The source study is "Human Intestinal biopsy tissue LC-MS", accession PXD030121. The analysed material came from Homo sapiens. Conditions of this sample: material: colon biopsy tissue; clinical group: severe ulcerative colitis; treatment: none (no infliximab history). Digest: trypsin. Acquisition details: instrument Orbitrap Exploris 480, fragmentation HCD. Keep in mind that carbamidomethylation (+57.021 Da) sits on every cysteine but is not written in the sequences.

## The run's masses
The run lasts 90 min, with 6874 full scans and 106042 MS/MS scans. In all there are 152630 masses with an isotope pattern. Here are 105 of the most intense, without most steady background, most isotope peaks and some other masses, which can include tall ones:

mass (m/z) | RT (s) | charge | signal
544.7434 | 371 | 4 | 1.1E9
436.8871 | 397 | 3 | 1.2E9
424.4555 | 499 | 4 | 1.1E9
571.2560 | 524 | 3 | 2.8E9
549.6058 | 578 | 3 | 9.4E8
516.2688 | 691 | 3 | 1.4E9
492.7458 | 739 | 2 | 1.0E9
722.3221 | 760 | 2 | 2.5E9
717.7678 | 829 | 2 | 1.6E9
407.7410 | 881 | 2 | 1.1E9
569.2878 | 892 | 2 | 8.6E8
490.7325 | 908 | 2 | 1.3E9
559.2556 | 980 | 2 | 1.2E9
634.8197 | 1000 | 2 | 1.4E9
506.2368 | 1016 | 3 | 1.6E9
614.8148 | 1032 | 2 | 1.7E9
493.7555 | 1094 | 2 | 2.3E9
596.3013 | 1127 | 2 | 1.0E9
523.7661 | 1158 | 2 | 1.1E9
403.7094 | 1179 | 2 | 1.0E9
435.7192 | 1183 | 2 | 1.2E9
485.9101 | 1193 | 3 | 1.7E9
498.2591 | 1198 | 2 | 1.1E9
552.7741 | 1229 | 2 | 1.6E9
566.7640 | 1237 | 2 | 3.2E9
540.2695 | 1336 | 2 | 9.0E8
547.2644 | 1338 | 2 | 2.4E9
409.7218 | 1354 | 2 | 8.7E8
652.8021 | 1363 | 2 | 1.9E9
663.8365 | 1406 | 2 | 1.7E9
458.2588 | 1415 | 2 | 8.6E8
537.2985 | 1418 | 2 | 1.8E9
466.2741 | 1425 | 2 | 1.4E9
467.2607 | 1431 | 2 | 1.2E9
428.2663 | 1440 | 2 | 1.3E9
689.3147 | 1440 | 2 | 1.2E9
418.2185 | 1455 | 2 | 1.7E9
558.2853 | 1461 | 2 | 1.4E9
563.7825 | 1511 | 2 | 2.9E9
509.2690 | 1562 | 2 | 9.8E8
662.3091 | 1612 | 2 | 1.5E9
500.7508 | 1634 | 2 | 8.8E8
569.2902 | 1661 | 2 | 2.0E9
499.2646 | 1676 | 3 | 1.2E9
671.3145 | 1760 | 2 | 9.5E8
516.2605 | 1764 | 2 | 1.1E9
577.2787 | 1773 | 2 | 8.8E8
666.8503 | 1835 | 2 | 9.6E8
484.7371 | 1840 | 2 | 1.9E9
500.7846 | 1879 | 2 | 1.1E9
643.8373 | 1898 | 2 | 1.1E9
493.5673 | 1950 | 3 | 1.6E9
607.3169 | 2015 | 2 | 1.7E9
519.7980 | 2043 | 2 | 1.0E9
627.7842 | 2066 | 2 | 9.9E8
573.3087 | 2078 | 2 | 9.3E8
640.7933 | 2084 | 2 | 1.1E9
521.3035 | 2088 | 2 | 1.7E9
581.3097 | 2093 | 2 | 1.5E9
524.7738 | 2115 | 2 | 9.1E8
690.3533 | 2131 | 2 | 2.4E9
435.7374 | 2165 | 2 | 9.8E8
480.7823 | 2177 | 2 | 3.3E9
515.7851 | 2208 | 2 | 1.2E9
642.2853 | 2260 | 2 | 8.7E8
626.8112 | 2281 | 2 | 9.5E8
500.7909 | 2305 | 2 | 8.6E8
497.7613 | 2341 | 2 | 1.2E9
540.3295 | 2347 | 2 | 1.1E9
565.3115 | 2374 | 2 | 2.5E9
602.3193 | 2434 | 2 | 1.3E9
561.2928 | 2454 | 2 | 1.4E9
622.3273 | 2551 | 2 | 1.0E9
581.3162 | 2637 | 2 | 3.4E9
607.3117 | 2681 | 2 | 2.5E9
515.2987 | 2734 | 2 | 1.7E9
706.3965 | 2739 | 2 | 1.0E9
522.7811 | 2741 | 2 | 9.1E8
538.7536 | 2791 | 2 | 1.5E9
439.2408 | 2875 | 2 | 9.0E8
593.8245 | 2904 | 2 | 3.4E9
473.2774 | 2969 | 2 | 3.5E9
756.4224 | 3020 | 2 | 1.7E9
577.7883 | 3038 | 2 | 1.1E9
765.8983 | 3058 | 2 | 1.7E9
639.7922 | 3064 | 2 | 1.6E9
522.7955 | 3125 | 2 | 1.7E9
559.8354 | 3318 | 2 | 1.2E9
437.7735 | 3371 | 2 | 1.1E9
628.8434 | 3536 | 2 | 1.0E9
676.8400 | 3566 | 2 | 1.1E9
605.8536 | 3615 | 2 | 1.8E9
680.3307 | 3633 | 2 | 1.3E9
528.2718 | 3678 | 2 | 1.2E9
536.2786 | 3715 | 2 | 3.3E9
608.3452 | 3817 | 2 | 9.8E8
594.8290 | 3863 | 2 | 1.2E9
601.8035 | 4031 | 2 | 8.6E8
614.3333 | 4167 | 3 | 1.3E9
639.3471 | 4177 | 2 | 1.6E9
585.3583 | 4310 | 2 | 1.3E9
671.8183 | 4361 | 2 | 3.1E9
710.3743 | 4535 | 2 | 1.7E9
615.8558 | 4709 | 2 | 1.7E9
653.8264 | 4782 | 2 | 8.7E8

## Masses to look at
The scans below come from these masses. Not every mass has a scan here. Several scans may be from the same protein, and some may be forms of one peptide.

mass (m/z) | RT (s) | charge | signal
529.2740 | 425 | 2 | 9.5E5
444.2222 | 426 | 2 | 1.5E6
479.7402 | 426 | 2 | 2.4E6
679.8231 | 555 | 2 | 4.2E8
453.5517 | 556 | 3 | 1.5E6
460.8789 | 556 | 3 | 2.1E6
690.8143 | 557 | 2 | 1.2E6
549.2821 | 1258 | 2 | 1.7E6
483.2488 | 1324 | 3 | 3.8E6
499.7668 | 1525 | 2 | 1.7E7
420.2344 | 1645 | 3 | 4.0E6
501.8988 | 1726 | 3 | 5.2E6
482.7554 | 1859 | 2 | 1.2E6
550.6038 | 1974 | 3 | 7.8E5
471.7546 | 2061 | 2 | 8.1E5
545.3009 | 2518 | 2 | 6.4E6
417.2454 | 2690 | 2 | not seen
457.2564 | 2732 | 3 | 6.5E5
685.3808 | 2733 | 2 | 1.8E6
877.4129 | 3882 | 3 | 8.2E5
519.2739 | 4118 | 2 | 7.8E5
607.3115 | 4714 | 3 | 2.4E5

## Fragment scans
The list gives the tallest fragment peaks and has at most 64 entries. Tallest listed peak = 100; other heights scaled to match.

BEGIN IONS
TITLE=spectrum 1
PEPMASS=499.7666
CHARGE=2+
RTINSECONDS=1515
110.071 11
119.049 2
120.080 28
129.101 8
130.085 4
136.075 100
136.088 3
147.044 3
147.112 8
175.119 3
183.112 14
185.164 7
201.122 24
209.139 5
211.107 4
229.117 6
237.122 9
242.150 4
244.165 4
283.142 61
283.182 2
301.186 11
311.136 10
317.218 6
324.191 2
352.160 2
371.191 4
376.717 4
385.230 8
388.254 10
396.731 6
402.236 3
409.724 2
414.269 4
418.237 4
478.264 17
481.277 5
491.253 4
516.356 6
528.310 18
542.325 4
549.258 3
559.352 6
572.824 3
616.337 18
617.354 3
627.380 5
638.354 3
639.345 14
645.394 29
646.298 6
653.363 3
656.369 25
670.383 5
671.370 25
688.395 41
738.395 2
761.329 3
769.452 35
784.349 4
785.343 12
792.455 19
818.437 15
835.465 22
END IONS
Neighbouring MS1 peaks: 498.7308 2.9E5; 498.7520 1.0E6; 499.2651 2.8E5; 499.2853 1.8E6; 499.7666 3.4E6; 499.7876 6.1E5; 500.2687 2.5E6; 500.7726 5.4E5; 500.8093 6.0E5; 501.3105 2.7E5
Interpreted peaks: immonium F (120.080); y1-H2O (129.101); y1-NH3 (130.085); immonium Y (136.075); y1 (147.112); internal-AGL (242.150); a2 (283.142); b2 (311.136); y3 (317.218); y4 (388.254); y7-NH3(2+) (409.724); y7(2+) (418.237); precursor-NH3(2+) (491.253); y5-NH3 (542.325); y5 (559.352); y6-H2O (670.383); y6-NH3 (671.370); y6 (688.395); y7-NH3 (818.437); y7 (835.465)
Top candidate: YFEK(+43.01)AGLK, probability 0.90
From: Protein S100-P (S100P, P25815)

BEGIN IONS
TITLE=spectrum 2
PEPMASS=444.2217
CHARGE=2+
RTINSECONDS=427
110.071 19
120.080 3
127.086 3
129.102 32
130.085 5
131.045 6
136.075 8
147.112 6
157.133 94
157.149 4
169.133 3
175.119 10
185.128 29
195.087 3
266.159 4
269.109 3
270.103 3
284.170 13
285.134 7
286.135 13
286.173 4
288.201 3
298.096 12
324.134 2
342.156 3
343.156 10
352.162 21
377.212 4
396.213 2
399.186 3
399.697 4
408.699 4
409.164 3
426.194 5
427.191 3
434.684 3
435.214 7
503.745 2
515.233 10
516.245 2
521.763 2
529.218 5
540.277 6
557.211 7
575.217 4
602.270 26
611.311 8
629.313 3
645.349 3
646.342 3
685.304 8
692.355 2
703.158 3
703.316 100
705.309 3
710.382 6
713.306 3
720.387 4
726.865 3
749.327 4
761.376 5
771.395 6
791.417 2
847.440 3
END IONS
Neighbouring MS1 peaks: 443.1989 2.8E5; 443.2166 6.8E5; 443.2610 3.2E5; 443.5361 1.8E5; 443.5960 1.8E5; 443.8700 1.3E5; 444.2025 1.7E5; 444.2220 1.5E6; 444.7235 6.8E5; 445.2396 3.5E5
Interpreted peaks: immonium H (110.071); y1-H2O (129.102); y1-NH3 (130.085); y1 (147.112); a2 (157.133); b2 (185.128); y2-H2O (266.159); internal-CH-CO (270.103); y2 (284.170); b3 (286.173); internal-CH (298.096); y6-H2O(2+) (343.156); y6(2+) (352.162); y7-H2O(2+) (399.697); y7(2+) (408.699); precursor-H2O(2+) (435.214); y4 (515.233); y5 (602.270); y6-H2O (685.304); y6 (703.316)
Top candidate: AITSACHK, probability 0.99
From: Protein S100-P (S100P, P25815)

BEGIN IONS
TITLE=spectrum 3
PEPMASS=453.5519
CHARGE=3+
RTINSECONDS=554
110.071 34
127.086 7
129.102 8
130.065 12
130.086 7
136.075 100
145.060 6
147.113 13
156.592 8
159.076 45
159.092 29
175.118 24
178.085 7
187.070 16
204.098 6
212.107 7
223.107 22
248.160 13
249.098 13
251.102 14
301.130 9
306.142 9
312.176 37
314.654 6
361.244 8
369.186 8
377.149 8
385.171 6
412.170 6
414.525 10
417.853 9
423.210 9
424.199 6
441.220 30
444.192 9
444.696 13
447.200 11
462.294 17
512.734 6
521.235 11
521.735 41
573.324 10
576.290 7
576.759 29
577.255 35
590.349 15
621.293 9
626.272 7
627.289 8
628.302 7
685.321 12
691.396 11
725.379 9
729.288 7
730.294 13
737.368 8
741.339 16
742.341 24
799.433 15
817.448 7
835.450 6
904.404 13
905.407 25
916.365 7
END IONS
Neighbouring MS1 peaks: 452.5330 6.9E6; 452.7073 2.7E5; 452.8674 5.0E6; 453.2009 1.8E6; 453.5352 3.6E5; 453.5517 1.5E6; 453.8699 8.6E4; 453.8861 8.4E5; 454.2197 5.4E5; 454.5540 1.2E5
Interpreted peaks: y1-H2O (129.102); y1-NH3 (130.086); immonium Y (136.075); y1 (147.113); a2 (223.107); y2 (248.160); b2 (251.102); y3 (361.244); b4-H2O (377.149); y4 (462.294); y5-NH3 (573.324); y5 (590.349); y6 (691.396); y8 (835.450)
Top candidate: YSGSEGSTQTLTK, probability 0.99
From: Protein S100-P (S100P, P25815)
Probable co-eluting peptide: DAQHYGGWEHR, charge 3, m/z 452.53; its peaks: y1 (175.118); b2 (187.070); y2 (312.176); y3 (441.220); b7 (729.288); y6 (741.339); y7 (904.404)

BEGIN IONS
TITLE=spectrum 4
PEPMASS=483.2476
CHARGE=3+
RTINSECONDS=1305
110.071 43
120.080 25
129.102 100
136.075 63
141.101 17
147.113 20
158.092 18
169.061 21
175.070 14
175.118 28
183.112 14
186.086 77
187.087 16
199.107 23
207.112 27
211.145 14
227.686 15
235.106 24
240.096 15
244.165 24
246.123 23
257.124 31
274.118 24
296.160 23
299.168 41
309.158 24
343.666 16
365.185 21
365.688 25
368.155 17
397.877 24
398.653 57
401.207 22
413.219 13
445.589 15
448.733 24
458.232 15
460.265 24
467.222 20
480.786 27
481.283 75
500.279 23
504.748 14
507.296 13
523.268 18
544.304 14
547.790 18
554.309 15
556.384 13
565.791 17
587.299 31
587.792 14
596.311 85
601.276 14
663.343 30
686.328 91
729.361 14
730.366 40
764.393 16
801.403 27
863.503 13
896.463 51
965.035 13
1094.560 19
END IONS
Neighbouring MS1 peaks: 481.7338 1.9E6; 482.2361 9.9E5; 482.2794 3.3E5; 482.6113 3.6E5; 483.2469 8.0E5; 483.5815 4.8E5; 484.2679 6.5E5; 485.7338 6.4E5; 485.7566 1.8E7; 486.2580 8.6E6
Interpreted peaks: immonium H (110.071); y1-H2O (129.102); y1 (147.113); a2 (158.092); b2-NH3 (169.061); b2 (186.086); b2 iso1 (187.087); b3-NH3 (240.096); b3 (257.124); internal-PPT (296.160); y6(2+) (343.666); y11(3+) (397.877); y8(2+) (448.733); y4 (458.232); y10(2+) (547.790); y11-H2O(2+) (587.299); y11-NH3(2+) (587.792); y11(2+) (596.311); y6 (686.328); y8 (896.463); y10 (1094.560)
Top candidate: ANAPPTPLPMHSSK, probability 0.99
From: WAS/WASL-interacting protein family member 2 (WIPF2, Q8TF74)

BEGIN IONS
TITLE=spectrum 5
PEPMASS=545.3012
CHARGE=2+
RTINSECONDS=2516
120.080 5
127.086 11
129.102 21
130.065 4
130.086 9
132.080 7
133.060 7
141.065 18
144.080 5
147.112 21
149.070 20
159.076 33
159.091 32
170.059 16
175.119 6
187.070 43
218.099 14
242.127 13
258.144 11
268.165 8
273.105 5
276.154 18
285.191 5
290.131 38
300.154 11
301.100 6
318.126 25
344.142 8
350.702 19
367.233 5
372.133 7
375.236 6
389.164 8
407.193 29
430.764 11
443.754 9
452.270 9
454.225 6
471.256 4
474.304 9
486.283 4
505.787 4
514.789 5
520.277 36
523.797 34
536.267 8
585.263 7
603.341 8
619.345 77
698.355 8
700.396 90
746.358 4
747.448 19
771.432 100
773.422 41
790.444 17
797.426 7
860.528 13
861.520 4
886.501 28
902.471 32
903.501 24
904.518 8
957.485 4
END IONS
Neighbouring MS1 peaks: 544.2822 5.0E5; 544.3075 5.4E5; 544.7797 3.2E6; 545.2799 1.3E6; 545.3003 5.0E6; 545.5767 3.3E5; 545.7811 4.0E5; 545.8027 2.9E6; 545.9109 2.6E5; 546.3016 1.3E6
Interpreted peaks: y1-H2O (129.102); y1-NH3 (130.086); y1 (147.112); a2 (159.076); b2 (187.070); y2-H2O (258.144); y2 (276.154); b3 (300.154); y3 (407.193); y7-NH3(2+) (443.754); y7(2+) (452.270); b4-NH3 (454.225); b4 (471.256); y4 (520.277); y5 (619.345); y6-NH3 (773.422); y6 (790.444); b7-NH3 (797.426); y7-NH3 (886.501)
Top candidate: GELK(+43.01)VLMEK, probability 0.90
From: Protein S100-P (S100P, P25815)

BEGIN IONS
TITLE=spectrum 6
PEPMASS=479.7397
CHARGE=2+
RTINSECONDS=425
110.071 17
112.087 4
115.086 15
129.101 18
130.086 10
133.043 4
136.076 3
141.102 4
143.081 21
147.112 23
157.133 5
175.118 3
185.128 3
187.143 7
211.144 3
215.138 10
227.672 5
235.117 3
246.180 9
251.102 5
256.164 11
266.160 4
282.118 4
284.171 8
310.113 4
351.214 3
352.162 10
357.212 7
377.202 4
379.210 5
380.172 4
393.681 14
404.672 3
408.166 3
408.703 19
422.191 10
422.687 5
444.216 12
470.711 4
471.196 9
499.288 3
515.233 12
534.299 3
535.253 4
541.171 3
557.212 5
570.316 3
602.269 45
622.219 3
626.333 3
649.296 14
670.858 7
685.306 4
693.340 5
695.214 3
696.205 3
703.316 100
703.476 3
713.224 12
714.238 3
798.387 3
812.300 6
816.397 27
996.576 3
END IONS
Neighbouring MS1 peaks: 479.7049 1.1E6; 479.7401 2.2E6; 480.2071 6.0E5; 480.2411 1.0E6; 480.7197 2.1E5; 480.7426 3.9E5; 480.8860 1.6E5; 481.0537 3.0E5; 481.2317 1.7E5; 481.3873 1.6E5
Against scan 2, the neutral mass is about 71.04 Da heavier. The two peak together, so the shorter may have broken off the longer in the ion source. Recurring here: scan 2's y1, y2, y4, y5, y6, y6(2+) and y7(2+). Shifted by that mass: scan 2's b2 to 256.164 (b3 here), b3 to 357.212 (b4 here).
Interpreted peaks: immonium H (110.071); a2 (115.086); y1-H2O (129.101); y1-NH3 (130.086); immonium C(cam) (133.043); b2 (143.081); y1 (147.112); internal-AI-CO (157.133); internal-AI (185.128); internal-IT-CO (187.143); internal-IT (215.138); b3 (256.164); y2-H2O (266.160); y2 (284.171); y6(2+) (352.162); b4 (357.212); y7(2+) (408.703); y4 (515.233); y5 (602.269); y6-H2O (685.306); y6 (703.316); y7-H2O (798.387); y7 (816.397)
Top candidate: AAITSACHK, probability 0.99
From: Protein S100-P (S100P, P25815)

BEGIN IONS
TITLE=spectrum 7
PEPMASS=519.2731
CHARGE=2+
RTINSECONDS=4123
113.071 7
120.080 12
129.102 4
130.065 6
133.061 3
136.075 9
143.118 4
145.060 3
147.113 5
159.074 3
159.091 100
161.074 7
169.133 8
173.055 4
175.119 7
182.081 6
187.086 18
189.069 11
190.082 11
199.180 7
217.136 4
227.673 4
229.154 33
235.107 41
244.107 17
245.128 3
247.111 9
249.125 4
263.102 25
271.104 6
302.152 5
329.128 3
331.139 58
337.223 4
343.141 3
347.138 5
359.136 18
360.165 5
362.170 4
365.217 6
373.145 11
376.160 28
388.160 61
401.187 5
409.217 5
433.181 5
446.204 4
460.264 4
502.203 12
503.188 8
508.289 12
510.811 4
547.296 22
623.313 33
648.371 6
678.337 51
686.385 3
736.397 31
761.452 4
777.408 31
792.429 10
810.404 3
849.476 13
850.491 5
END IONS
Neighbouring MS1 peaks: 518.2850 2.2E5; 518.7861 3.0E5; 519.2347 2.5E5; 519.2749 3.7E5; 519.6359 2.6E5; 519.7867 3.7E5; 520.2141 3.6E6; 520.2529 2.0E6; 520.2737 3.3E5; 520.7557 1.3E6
Interpreted peaks: immonium F (120.080); a2 (161.074); y1 (175.119); b2 (189.069); y2-NH3 (245.128); b3 (302.152); y3 (409.217); y4 (508.289); y5 (623.313); y6 (736.397); y7 (849.476)
Top candidate: GMIIDVFSR, probability 0.99
From: Protein S100-P (S100P, P25815)

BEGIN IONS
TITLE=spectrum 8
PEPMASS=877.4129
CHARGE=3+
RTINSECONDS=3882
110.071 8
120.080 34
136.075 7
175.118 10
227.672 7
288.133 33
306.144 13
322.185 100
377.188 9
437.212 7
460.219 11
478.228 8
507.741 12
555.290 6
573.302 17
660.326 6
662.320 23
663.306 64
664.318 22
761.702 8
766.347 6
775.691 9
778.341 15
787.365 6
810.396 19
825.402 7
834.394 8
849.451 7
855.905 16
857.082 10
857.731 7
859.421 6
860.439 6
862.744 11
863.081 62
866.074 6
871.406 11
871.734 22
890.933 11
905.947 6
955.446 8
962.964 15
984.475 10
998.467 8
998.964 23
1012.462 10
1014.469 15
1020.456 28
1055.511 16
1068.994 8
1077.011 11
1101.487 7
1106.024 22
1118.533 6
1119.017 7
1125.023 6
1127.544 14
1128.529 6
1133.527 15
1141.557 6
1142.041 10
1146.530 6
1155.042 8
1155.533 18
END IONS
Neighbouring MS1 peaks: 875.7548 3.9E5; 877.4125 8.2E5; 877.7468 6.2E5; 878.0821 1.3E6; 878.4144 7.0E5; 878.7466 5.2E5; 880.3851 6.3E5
Interpreted peaks: immonium H (110.071); immonium F (120.080); y1 (175.118); b3-H2O (288.133); b3 (306.144); y2 (322.185); y3 (437.212); y8(2+) (507.741); y5 (663.306); y6 (778.341); y13(2+) (834.394); precursor-H2O(3+) (871.406); precursor-NH3(3+) (871.734); y14(2+) (890.933); y15(2+) (955.446); b17(2+) (984.475); y16(2+) (998.964); y8 (1014.469); y17(2+) (1055.511); y9 (1127.544); b20-NH3(2+) (1146.530); b20(2+) (1155.042)
Top candidate: GTFSQLSELHCDKLHVDPEN(+0.98)FR, probability 0.99
From: Hemoglobin subunit delta (HBD, P02042) (or a close relative)

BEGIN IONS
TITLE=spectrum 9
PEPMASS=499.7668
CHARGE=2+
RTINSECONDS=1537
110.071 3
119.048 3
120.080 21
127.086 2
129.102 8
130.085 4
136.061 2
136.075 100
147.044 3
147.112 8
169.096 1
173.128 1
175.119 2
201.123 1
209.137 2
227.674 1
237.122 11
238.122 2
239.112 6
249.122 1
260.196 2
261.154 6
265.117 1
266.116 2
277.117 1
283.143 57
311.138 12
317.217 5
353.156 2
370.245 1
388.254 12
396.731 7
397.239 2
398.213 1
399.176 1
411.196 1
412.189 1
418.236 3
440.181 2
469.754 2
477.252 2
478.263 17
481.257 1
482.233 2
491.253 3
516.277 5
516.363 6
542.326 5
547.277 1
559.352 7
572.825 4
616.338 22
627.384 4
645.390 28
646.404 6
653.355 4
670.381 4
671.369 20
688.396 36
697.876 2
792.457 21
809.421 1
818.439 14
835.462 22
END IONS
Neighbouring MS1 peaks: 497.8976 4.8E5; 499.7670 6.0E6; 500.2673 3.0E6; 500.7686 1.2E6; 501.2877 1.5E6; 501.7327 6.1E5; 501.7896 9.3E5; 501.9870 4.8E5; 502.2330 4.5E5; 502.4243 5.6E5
Same precursor as scan 1 and at about the same time. Recurring here: that scan's b2, y1, y3, y4, y5, y6, y7 and y7(2+).
Interpreted peaks: immonium F (120.080); y1-H2O (129.102); y1-NH3 (130.085); immonium Y (136.075); y1 (147.112); internal-FE-CO (249.122); y2 (260.196); internal-FE (277.117); a2 (283.143); b2 (311.138); y3 (317.217); y4-H2O (370.245); y4 (388.254); a3 (412.189); y7(2+) (418.236); b3 (440.181); precursor-NH3(2+) (491.253); y5-NH3 (542.326); y5 (559.352); y6-H2O (670.381); y6-NH3 (671.369); y6 (688.396); y7-NH3 (818.439); y7 (835.462)
Top candidate: YFEK(+43.01)AGLK, probability 0.90
From: Protein S100-P (S100P, P25815)

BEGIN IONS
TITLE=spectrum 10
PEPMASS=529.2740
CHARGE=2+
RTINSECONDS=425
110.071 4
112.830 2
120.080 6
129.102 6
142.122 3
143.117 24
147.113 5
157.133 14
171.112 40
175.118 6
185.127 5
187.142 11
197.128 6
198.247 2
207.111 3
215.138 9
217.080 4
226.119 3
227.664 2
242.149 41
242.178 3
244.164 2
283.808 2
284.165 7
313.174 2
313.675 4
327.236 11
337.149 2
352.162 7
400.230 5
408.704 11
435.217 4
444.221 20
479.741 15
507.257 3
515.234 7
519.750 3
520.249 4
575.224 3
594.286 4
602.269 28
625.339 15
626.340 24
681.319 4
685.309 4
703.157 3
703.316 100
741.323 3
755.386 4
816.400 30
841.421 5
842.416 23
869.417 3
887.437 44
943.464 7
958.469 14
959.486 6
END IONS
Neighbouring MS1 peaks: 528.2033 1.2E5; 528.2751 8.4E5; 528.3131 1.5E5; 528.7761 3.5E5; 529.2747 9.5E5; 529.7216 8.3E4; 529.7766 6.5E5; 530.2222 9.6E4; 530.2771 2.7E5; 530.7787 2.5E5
Against scan 6, this peptide measures about 99.07 Da heavier. Shared peaks include scan 6's y1, y4, y5, y6, y6(2+), y7 and y7(2+). Shifted by that mass: scan 6's b2 to 242.149 (b3 here).
Interpreted peaks: immonium H (110.071); y1-H2O (129.102); a2 (143.117); y1 (147.113); internal-AI-CO (157.133); b2 (171.112); internal-AI (185.127); internal-IT-CO (187.142); internal-IT-H2O (197.128); internal-IT (215.138); b3 (242.149); y6(2+) (352.162); y7(2+) (408.704); y8-H2O(2+) (435.217); y8(2+) (444.221); y9(2+) (479.741); y4 (515.234); y5 (602.269); y6-H2O (685.309); y6 (703.316); y7 (816.400); y8 (887.437); y9 (958.469)
Top candidate: VAAITSACHK, probability 0.99
From: Protein S100-P (S100P, P25815)

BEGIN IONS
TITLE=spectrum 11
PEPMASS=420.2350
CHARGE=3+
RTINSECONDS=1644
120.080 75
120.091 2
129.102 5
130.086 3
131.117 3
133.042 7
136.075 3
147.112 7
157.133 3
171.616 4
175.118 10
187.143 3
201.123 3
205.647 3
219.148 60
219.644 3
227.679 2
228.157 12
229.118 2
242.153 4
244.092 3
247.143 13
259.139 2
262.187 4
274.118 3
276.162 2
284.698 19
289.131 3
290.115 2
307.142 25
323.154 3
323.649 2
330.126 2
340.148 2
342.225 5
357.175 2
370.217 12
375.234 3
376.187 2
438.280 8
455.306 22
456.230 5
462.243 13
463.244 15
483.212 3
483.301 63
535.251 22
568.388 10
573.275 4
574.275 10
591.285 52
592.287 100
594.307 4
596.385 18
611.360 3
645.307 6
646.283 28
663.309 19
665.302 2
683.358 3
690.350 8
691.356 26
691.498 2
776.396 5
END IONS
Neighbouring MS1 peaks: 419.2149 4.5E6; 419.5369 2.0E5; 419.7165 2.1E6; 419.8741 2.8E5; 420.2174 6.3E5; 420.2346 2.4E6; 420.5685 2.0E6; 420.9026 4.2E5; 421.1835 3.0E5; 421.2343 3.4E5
Interpreted peaks: y1-H2O (129.102); y1-NH3 (130.086); immonium C(cam) (133.042); y1 (147.112); b5(2+) (242.153); y2-H2O (289.131); y2-NH3 (290.115); y2 (307.142); y5-H2O(2+) (323.154); y5-NH3(2+) (323.649); a4 (342.225); internal-LQD (357.175); b4 (370.217); a5 (455.306); b5 (483.301); y4 (535.251); a6 (568.388); b6 (596.385); y5-NH3 (646.283); y5 (663.309); y6 (776.396)
Top candidate: GR(+28.03)GALLQDICK, probability 0.85; or another sequence or form, probability 0.15
From: WAS/WASL-interacting protein family member 2 (WIPF2, Q8TF74)

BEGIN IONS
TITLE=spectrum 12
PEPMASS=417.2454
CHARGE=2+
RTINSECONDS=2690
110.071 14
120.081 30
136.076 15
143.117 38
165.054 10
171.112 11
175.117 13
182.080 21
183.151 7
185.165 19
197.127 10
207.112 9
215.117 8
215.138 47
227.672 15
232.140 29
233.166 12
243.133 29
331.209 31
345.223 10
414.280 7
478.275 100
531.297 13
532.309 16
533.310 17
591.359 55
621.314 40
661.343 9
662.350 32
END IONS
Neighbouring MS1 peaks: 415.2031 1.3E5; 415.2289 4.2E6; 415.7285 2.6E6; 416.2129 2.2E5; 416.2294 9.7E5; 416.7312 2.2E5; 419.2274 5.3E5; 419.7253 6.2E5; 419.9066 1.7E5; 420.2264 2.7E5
Interpreted peaks: immonium F (120.081); y1 (175.117); a2 (215.138); y2 (232.140); b2 (243.133); y3 (331.209); y4 (478.275); y5 (591.359)
Top candidate: ELIFVGR, probability 0.99
From: Centrosomal protein of 170 kDa protein B (CEP170B, Q9Y4F5)

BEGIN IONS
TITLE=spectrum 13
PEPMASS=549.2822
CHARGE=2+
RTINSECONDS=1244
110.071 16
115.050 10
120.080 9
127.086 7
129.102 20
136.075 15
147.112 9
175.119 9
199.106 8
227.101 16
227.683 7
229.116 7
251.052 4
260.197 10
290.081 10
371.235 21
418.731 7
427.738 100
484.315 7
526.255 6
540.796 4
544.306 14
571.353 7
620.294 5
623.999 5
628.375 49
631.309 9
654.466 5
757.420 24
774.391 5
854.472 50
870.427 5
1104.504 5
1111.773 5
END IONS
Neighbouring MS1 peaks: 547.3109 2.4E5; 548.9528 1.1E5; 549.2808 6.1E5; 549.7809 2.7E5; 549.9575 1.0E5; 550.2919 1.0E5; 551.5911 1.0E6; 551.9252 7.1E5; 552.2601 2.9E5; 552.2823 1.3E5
Interpreted peaks: b2 (115.050); y1 (175.119); internal-EP-CO (199.106); internal-EP (227.101); y3 (371.235); y8-H2O(2+) (418.731); y8(2+) (427.738); y4 (484.315); y5 (571.353); y6 (628.375); y7 (757.420); y8 (854.472)
Top candidate: GGEPEGSLPVR, probability 0.99
From: Centrosomal protein of 170 kDa protein B (CEP170B, Q9Y4F5)

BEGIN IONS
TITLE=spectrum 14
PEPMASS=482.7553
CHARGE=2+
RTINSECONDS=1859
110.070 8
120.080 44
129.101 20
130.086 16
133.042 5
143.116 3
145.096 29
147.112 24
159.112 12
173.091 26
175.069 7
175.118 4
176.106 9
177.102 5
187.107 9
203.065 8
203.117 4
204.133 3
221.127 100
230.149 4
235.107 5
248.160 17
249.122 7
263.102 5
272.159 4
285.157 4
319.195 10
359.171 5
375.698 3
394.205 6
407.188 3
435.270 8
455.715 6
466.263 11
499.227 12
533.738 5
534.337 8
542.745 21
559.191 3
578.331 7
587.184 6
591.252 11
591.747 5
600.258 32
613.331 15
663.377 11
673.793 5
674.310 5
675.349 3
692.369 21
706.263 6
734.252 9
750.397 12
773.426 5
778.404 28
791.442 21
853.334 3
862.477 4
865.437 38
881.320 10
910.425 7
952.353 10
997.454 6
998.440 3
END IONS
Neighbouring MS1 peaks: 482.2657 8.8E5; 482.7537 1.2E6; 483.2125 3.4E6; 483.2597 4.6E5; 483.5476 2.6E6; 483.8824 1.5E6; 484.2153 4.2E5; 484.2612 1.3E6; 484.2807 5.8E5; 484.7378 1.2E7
Interpreted peaks: immonium F (120.080); a2 (159.112); y1 (175.118); b2 (187.107); y3 (435.270); y4 (534.337); y5 (663.377); y6 (778.404); y7 (865.437)
Top candidate: VSDEVFIR, probability 0.99
From: Glycogen phosphorylase, brain form (PYGB, P11216)

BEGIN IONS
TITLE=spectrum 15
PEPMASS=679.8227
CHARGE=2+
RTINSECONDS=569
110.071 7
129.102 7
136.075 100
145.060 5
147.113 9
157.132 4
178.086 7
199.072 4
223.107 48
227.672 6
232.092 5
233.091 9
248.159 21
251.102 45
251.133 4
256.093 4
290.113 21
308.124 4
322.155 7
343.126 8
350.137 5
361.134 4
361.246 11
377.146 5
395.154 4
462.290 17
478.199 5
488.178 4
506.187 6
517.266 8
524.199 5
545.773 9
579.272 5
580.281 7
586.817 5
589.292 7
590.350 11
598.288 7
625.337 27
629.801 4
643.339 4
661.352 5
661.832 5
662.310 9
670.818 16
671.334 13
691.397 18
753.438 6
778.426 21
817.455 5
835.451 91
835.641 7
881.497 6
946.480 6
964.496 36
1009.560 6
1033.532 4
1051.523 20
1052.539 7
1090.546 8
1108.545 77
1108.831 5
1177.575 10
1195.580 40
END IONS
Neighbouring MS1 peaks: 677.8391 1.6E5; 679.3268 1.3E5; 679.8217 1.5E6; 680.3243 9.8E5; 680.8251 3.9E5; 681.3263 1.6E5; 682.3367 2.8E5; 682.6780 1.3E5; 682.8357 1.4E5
The same neutral mass as scan 3, in a different charge state and at about the same time. Recurring here: scan 3's b2, y1, y2, y3, y4, y5, y6 and y8.
Interpreted peaks: y1-H2O (129.102); immonium Y (136.075); internal-SG (145.060); y1 (147.113); a2 (223.107); internal-SGS (232.092); b2-H2O (233.091); y2 (248.159); b2 (251.102); b3-H2O (290.113); b3 (308.124); internal-SGSE (361.134); y3 (361.246); b4-H2O (377.146); b4 (395.154); y4 (462.290); b5-H2O (506.187); y10-H2O(2+) (517.266); b5 (524.199); y11-H2O(2+) (545.773); y12-H2O(2+) (589.292); y5 (590.350); y12(2+) (598.288); precursor-H2O(2+) (670.818); y6 (691.397); y7 (778.426); y8 (835.451); y9-H2O (946.480); y9 (964.496); y10 (1051.523); y11-H2O (1090.546); y11 (1108.545); y12-H2O (1177.575); y12 (1195.580)
Top candidate: YSGSEGSTQTLTK, probability 0.99
From: Protein S100-P (S100P, P25815)

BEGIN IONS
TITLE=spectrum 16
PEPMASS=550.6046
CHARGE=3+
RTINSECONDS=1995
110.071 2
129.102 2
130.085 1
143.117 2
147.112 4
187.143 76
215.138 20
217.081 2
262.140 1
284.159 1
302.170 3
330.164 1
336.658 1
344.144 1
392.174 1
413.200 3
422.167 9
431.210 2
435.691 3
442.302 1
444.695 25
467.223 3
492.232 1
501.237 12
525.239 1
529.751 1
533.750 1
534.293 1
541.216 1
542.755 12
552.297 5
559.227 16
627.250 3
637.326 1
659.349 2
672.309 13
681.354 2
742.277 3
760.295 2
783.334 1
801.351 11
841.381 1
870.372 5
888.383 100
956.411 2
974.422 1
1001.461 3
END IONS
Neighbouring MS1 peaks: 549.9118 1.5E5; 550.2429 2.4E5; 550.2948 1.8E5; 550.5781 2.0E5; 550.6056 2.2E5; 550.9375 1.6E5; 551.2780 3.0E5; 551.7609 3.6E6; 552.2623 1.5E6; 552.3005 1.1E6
Interpreted peaks: immonium H (110.071); y1-H2O (129.102); y1-NH3 (130.085); y1 (147.112); internal-SE (217.081); y2 (262.140); internal-LSE (330.164); y5(2+) (336.658); y6-H2O(2+) (392.174); y3 (422.167); y7-H2O(2+) (435.691); y7(2+) (444.695); internal-SELH (467.223); y8-H2O(2+) (492.232); y8(2+) (501.237); y4-H2O (541.216); y4 (559.227); y5 (672.309); y6-H2O (783.334); y6 (801.351); y7-H2O (870.372); y7 (888.383); y8 (1001.461)
Top candidate: KGTFSQLSELHCDK, probability 0.90
From: Hemoglobin subunit delta (HBD, P02042) (or a close relative)

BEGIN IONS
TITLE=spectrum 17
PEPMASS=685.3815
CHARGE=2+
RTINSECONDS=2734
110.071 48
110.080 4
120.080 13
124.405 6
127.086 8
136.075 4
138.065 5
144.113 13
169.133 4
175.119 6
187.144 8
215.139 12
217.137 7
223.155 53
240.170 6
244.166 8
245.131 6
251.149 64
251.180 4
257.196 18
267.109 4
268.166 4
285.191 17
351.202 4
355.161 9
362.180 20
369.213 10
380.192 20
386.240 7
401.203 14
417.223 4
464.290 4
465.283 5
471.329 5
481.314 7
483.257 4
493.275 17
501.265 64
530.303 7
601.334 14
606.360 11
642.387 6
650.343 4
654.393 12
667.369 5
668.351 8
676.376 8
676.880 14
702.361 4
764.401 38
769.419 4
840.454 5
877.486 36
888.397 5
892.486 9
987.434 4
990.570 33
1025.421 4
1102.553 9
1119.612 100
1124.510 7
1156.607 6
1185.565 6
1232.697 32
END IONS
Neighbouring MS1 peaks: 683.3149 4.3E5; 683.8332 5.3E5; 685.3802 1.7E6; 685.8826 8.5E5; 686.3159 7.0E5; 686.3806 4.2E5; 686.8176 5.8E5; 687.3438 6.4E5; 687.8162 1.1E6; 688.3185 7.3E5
Interpreted peaks: immonium H (110.071); immonium Y (136.075); y1 (175.119); a2 (223.155); b2 (251.149); b3-H2O (362.180); b3 (380.192); y3 (417.223); a4 (465.283); b4 (493.275); y4 (530.303); y5 (601.334); b5 (606.360); precursor-H2O(2+) (676.376); y6 (764.401); b6 (769.419); b7 (840.454); y7 (877.486); y8 (990.570); y9 (1119.612); y10 (1232.697)
Top candidate: HLEIIYAINQR, probability 0.99
From: Glycogen phosphorylase, brain form (PYGB, P11216)

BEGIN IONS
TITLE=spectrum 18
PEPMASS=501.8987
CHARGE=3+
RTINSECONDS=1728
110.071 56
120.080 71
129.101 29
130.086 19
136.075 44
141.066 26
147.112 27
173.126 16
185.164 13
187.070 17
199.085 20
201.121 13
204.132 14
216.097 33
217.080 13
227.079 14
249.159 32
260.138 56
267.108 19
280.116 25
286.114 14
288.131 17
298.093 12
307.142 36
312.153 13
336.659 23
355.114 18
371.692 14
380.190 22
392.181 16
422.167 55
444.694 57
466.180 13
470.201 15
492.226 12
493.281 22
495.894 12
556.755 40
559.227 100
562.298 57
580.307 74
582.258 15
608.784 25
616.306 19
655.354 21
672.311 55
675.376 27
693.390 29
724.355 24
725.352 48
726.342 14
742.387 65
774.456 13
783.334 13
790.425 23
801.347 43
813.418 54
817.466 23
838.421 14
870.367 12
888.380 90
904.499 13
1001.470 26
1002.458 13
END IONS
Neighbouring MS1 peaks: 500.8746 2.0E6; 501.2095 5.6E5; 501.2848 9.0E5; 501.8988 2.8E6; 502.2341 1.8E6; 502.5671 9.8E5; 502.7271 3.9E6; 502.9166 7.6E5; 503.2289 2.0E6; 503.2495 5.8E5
Against scan 16, this peptide measures about 146.12 Da lighter. Recurring here: that scan's y3, y4, y5, y5(2+), y6, y7, y7(2+) and y8.
Interpreted peaks: immonium H (110.071); immonium F (120.080); y1-H2O (129.101); y1-NH3 (130.086); b2 (141.066); y1 (147.112); internal-LS-CO (173.126); internal-LS (201.121); internal-SQ (216.097); internal-SE (217.080); a3 (260.138); y4(2+) (280.116); b3 (288.131); internal-HC (298.093); y5(2+) (336.659); internal-ELH (380.190); y6-H2O(2+) (392.181); y3 (422.167); y7(2+) (444.694); y8-H2O(2+) (492.226); precursor-H2O(3+) (495.894); y9-NH3(2+) (556.755); y4 (559.227); y10(2+) (608.784); b6 (616.306); y5 (672.311); y6-H2O (783.334); y6 (801.347); y7-H2O (870.367); y7 (888.380); y8 (1001.470)
Top candidate: GT(-18.01)FSQLSELHCDK, probability 0.80; or GTFS(-18.01)QLSELHCDK, probability 0.05; or another sequence or form, probability 0.15
From: Hemoglobin subunit delta (HBD, P02042) (or a close relative)

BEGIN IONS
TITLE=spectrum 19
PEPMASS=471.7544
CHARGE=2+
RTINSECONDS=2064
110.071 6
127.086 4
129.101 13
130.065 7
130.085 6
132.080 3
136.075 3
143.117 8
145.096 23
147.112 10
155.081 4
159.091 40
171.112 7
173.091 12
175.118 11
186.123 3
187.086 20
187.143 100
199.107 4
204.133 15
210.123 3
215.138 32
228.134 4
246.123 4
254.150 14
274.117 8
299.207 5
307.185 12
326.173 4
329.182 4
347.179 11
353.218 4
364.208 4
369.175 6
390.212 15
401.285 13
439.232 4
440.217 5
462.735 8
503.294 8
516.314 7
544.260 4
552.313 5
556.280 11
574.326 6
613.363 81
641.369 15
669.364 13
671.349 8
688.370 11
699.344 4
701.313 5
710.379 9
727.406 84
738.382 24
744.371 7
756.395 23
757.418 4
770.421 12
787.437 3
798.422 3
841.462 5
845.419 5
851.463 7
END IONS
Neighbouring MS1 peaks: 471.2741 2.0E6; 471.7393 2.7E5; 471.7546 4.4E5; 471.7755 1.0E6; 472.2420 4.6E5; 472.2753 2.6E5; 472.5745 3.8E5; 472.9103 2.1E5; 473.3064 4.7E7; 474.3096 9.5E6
Interpreted peaks: y1-H2O (129.101); y1-NH3 (130.085); a2 (145.096); y1 (147.112); b2-H2O (155.081); immonium W (159.091); b2 (173.091); y2-H2O (186.123); y2 (204.133); b3-H2O (254.150); b4 (369.175); y3 (390.212); b5 (440.217); y4 (503.294); y5 (574.326); y6 (671.349); y7 (770.421); y8 (841.462)
Top candidate: TAVN(-17.03)ALWGK, probability 0.70; or another sequence or form, probability 0.30
From: Hemoglobin subunit delta (HBD, P02042) (or a close relative), if the peptide is right

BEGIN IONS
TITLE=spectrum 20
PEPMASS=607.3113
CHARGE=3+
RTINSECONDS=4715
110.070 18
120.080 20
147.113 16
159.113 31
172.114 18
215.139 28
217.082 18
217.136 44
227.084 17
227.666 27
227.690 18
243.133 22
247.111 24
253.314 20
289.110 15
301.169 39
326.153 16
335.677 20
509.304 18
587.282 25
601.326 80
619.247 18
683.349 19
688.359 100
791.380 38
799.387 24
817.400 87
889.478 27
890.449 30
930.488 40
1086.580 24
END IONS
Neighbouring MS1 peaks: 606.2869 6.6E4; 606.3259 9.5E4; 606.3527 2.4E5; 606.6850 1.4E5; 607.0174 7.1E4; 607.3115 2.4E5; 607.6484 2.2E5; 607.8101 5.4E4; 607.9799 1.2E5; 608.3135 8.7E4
Interpreted peaks: immonium F (120.080); internal-LE-CO (215.139); internal-ES (217.082); a2 (217.136); internal-LE (243.133); y5(2+) (301.169); y6-H2O(2+) (335.677); b5 (587.282); y5 (601.326); y6 (688.359); b7 (791.380); y7-H2O (799.387); y7 (817.400); b8 (890.449); y8 (930.488); y10 (1086.580)
Top candidate: MIDQVFGVLESPELSR, probability 0.90
From: Centrosomal protein of 170 kDa protein B (CEP170B, Q9Y4F5)

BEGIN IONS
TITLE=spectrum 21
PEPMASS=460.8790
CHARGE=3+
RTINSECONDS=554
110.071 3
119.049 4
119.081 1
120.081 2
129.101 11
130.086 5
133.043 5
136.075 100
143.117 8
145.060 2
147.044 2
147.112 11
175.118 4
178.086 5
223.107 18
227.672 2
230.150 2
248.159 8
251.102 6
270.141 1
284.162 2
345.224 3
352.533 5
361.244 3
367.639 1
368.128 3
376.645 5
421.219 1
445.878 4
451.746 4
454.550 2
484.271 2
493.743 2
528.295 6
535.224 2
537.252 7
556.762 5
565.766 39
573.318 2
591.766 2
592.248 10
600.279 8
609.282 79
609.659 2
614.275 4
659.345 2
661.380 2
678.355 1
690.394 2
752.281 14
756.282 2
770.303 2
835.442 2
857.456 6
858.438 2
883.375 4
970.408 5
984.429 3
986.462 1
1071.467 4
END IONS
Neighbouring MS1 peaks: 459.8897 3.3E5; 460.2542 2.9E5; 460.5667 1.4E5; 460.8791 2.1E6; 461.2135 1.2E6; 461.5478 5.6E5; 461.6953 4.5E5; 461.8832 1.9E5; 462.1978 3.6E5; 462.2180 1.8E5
Against scan 3, this peptide measures about 21.98 Da heavier. The peaks in common include scan 3's b2, y1, y2, y3 and y8.
Interpreted peaks: y1-H2O (129.101); y1-NH3 (130.086); immonium Y (136.075); internal-SG (145.060); y1 (147.112); a2 (223.107); y2-H2O (230.150); y2 (248.159); b2 (251.102); y3 (361.244); y9(2+) (493.743); y10(2+) (537.252); y11-H2O(2+) (556.762); y11(2+) (565.766); y5-NH3 (573.318); y12-H2O(2+) (600.279); y12(2+) (609.282); y8 (835.442); y9 (986.462)
Top candidate: YSGSEGSTQTLTK with a sodium ion in place of a proton (+21.982 Da); the site is not settled, probability 0.90
From: Protein S100-P (S100P, P25815)

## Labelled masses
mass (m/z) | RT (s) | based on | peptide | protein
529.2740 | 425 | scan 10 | VAAITSACHK | S100P
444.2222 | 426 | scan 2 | AITSACHK | S100P
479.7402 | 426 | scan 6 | AAITSACHK | S100P
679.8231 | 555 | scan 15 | YSGSEGSTQTLTK | S100P
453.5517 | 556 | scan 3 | YSGSEGSTQTLTK | S100P
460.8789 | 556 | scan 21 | YSGSEGSTQTLTK, carrying a sodium ion in place of a proton (+21.982 Da) at an undetermined site | S100P
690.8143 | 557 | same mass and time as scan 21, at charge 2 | YSGSEGSTQTLTK with a sodium ion in place of a proton (+21.982 Da) (unlocalised) | S100P
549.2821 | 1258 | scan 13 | GGEPEGSLPVR | CEP170B
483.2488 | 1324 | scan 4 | ANAPPTPLPMHSSK | WIPF2
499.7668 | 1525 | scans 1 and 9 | YFEK(+43.01)AGLK | S100P
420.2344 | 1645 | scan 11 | GR(+28.03)GALLQDICK | WIPF2
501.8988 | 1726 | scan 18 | GT(-18.01)FSQLSELHCDK (site uncertain) | HBD (or a close relative)
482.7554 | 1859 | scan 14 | VSDEVFIR | PYGB
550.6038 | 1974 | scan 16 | KGTFSQLSELHCDK | HBD (or a close relative)
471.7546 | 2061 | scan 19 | TAVN(-17.03)ALWGK (uncertain) | HBD (or a close relative), if the peptide is right
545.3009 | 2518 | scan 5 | GELK(+43.01)VLMEK | S100P
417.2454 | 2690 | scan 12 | ELIFVGR | CEP170B
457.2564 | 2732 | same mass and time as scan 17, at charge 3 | HLEIIYAINQR | PYGB
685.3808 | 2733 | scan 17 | HLEIIYAINQR | PYGB
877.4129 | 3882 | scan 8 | GTFSQLSELHCDKLHVDPEN(+0.98)FR | HBD (or a close relative)
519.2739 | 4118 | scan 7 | GMIIDVFSR | S100P
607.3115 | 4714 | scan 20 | MIDQVFGVLESPELSR | CEP170B

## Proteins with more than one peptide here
- Scans 1, 2, 3, 5, 6, 7, 9, 10, 15 and 21: 7 peptides of Protein S100-P (S100P, P25815). These scans cover residues 9-39 and 78-95 of its 95 residues.
- Scans 4 and 11: 2 peptides of WAS/WASL-interacting protein family member 2 (WIPF2, Q8TF74). These scans cover residues 36-46 and 186-199 of its 440 residues.
- Scans 8, 16 and 18: 3 peptides of Hemoglobin subunit delta (HBD, P02042). These scans cover residues 83-105 of its 147 residues. Scan 19 may belong here too.
- Scans 12, 13 and 20: 3 peptides of Centrosomal protein of 170 kDa protein B (CEP170B, Q9Y4F5). These scans cover residues 21-27, 587-602 and 686-696 of its 1589 residues.
- Scans 14 and 17: 2 peptides of Glycogen phosphorylase, brain form (PYGB, P11216). These scans cover residues 400-410 and 526-533 of its 843 residues.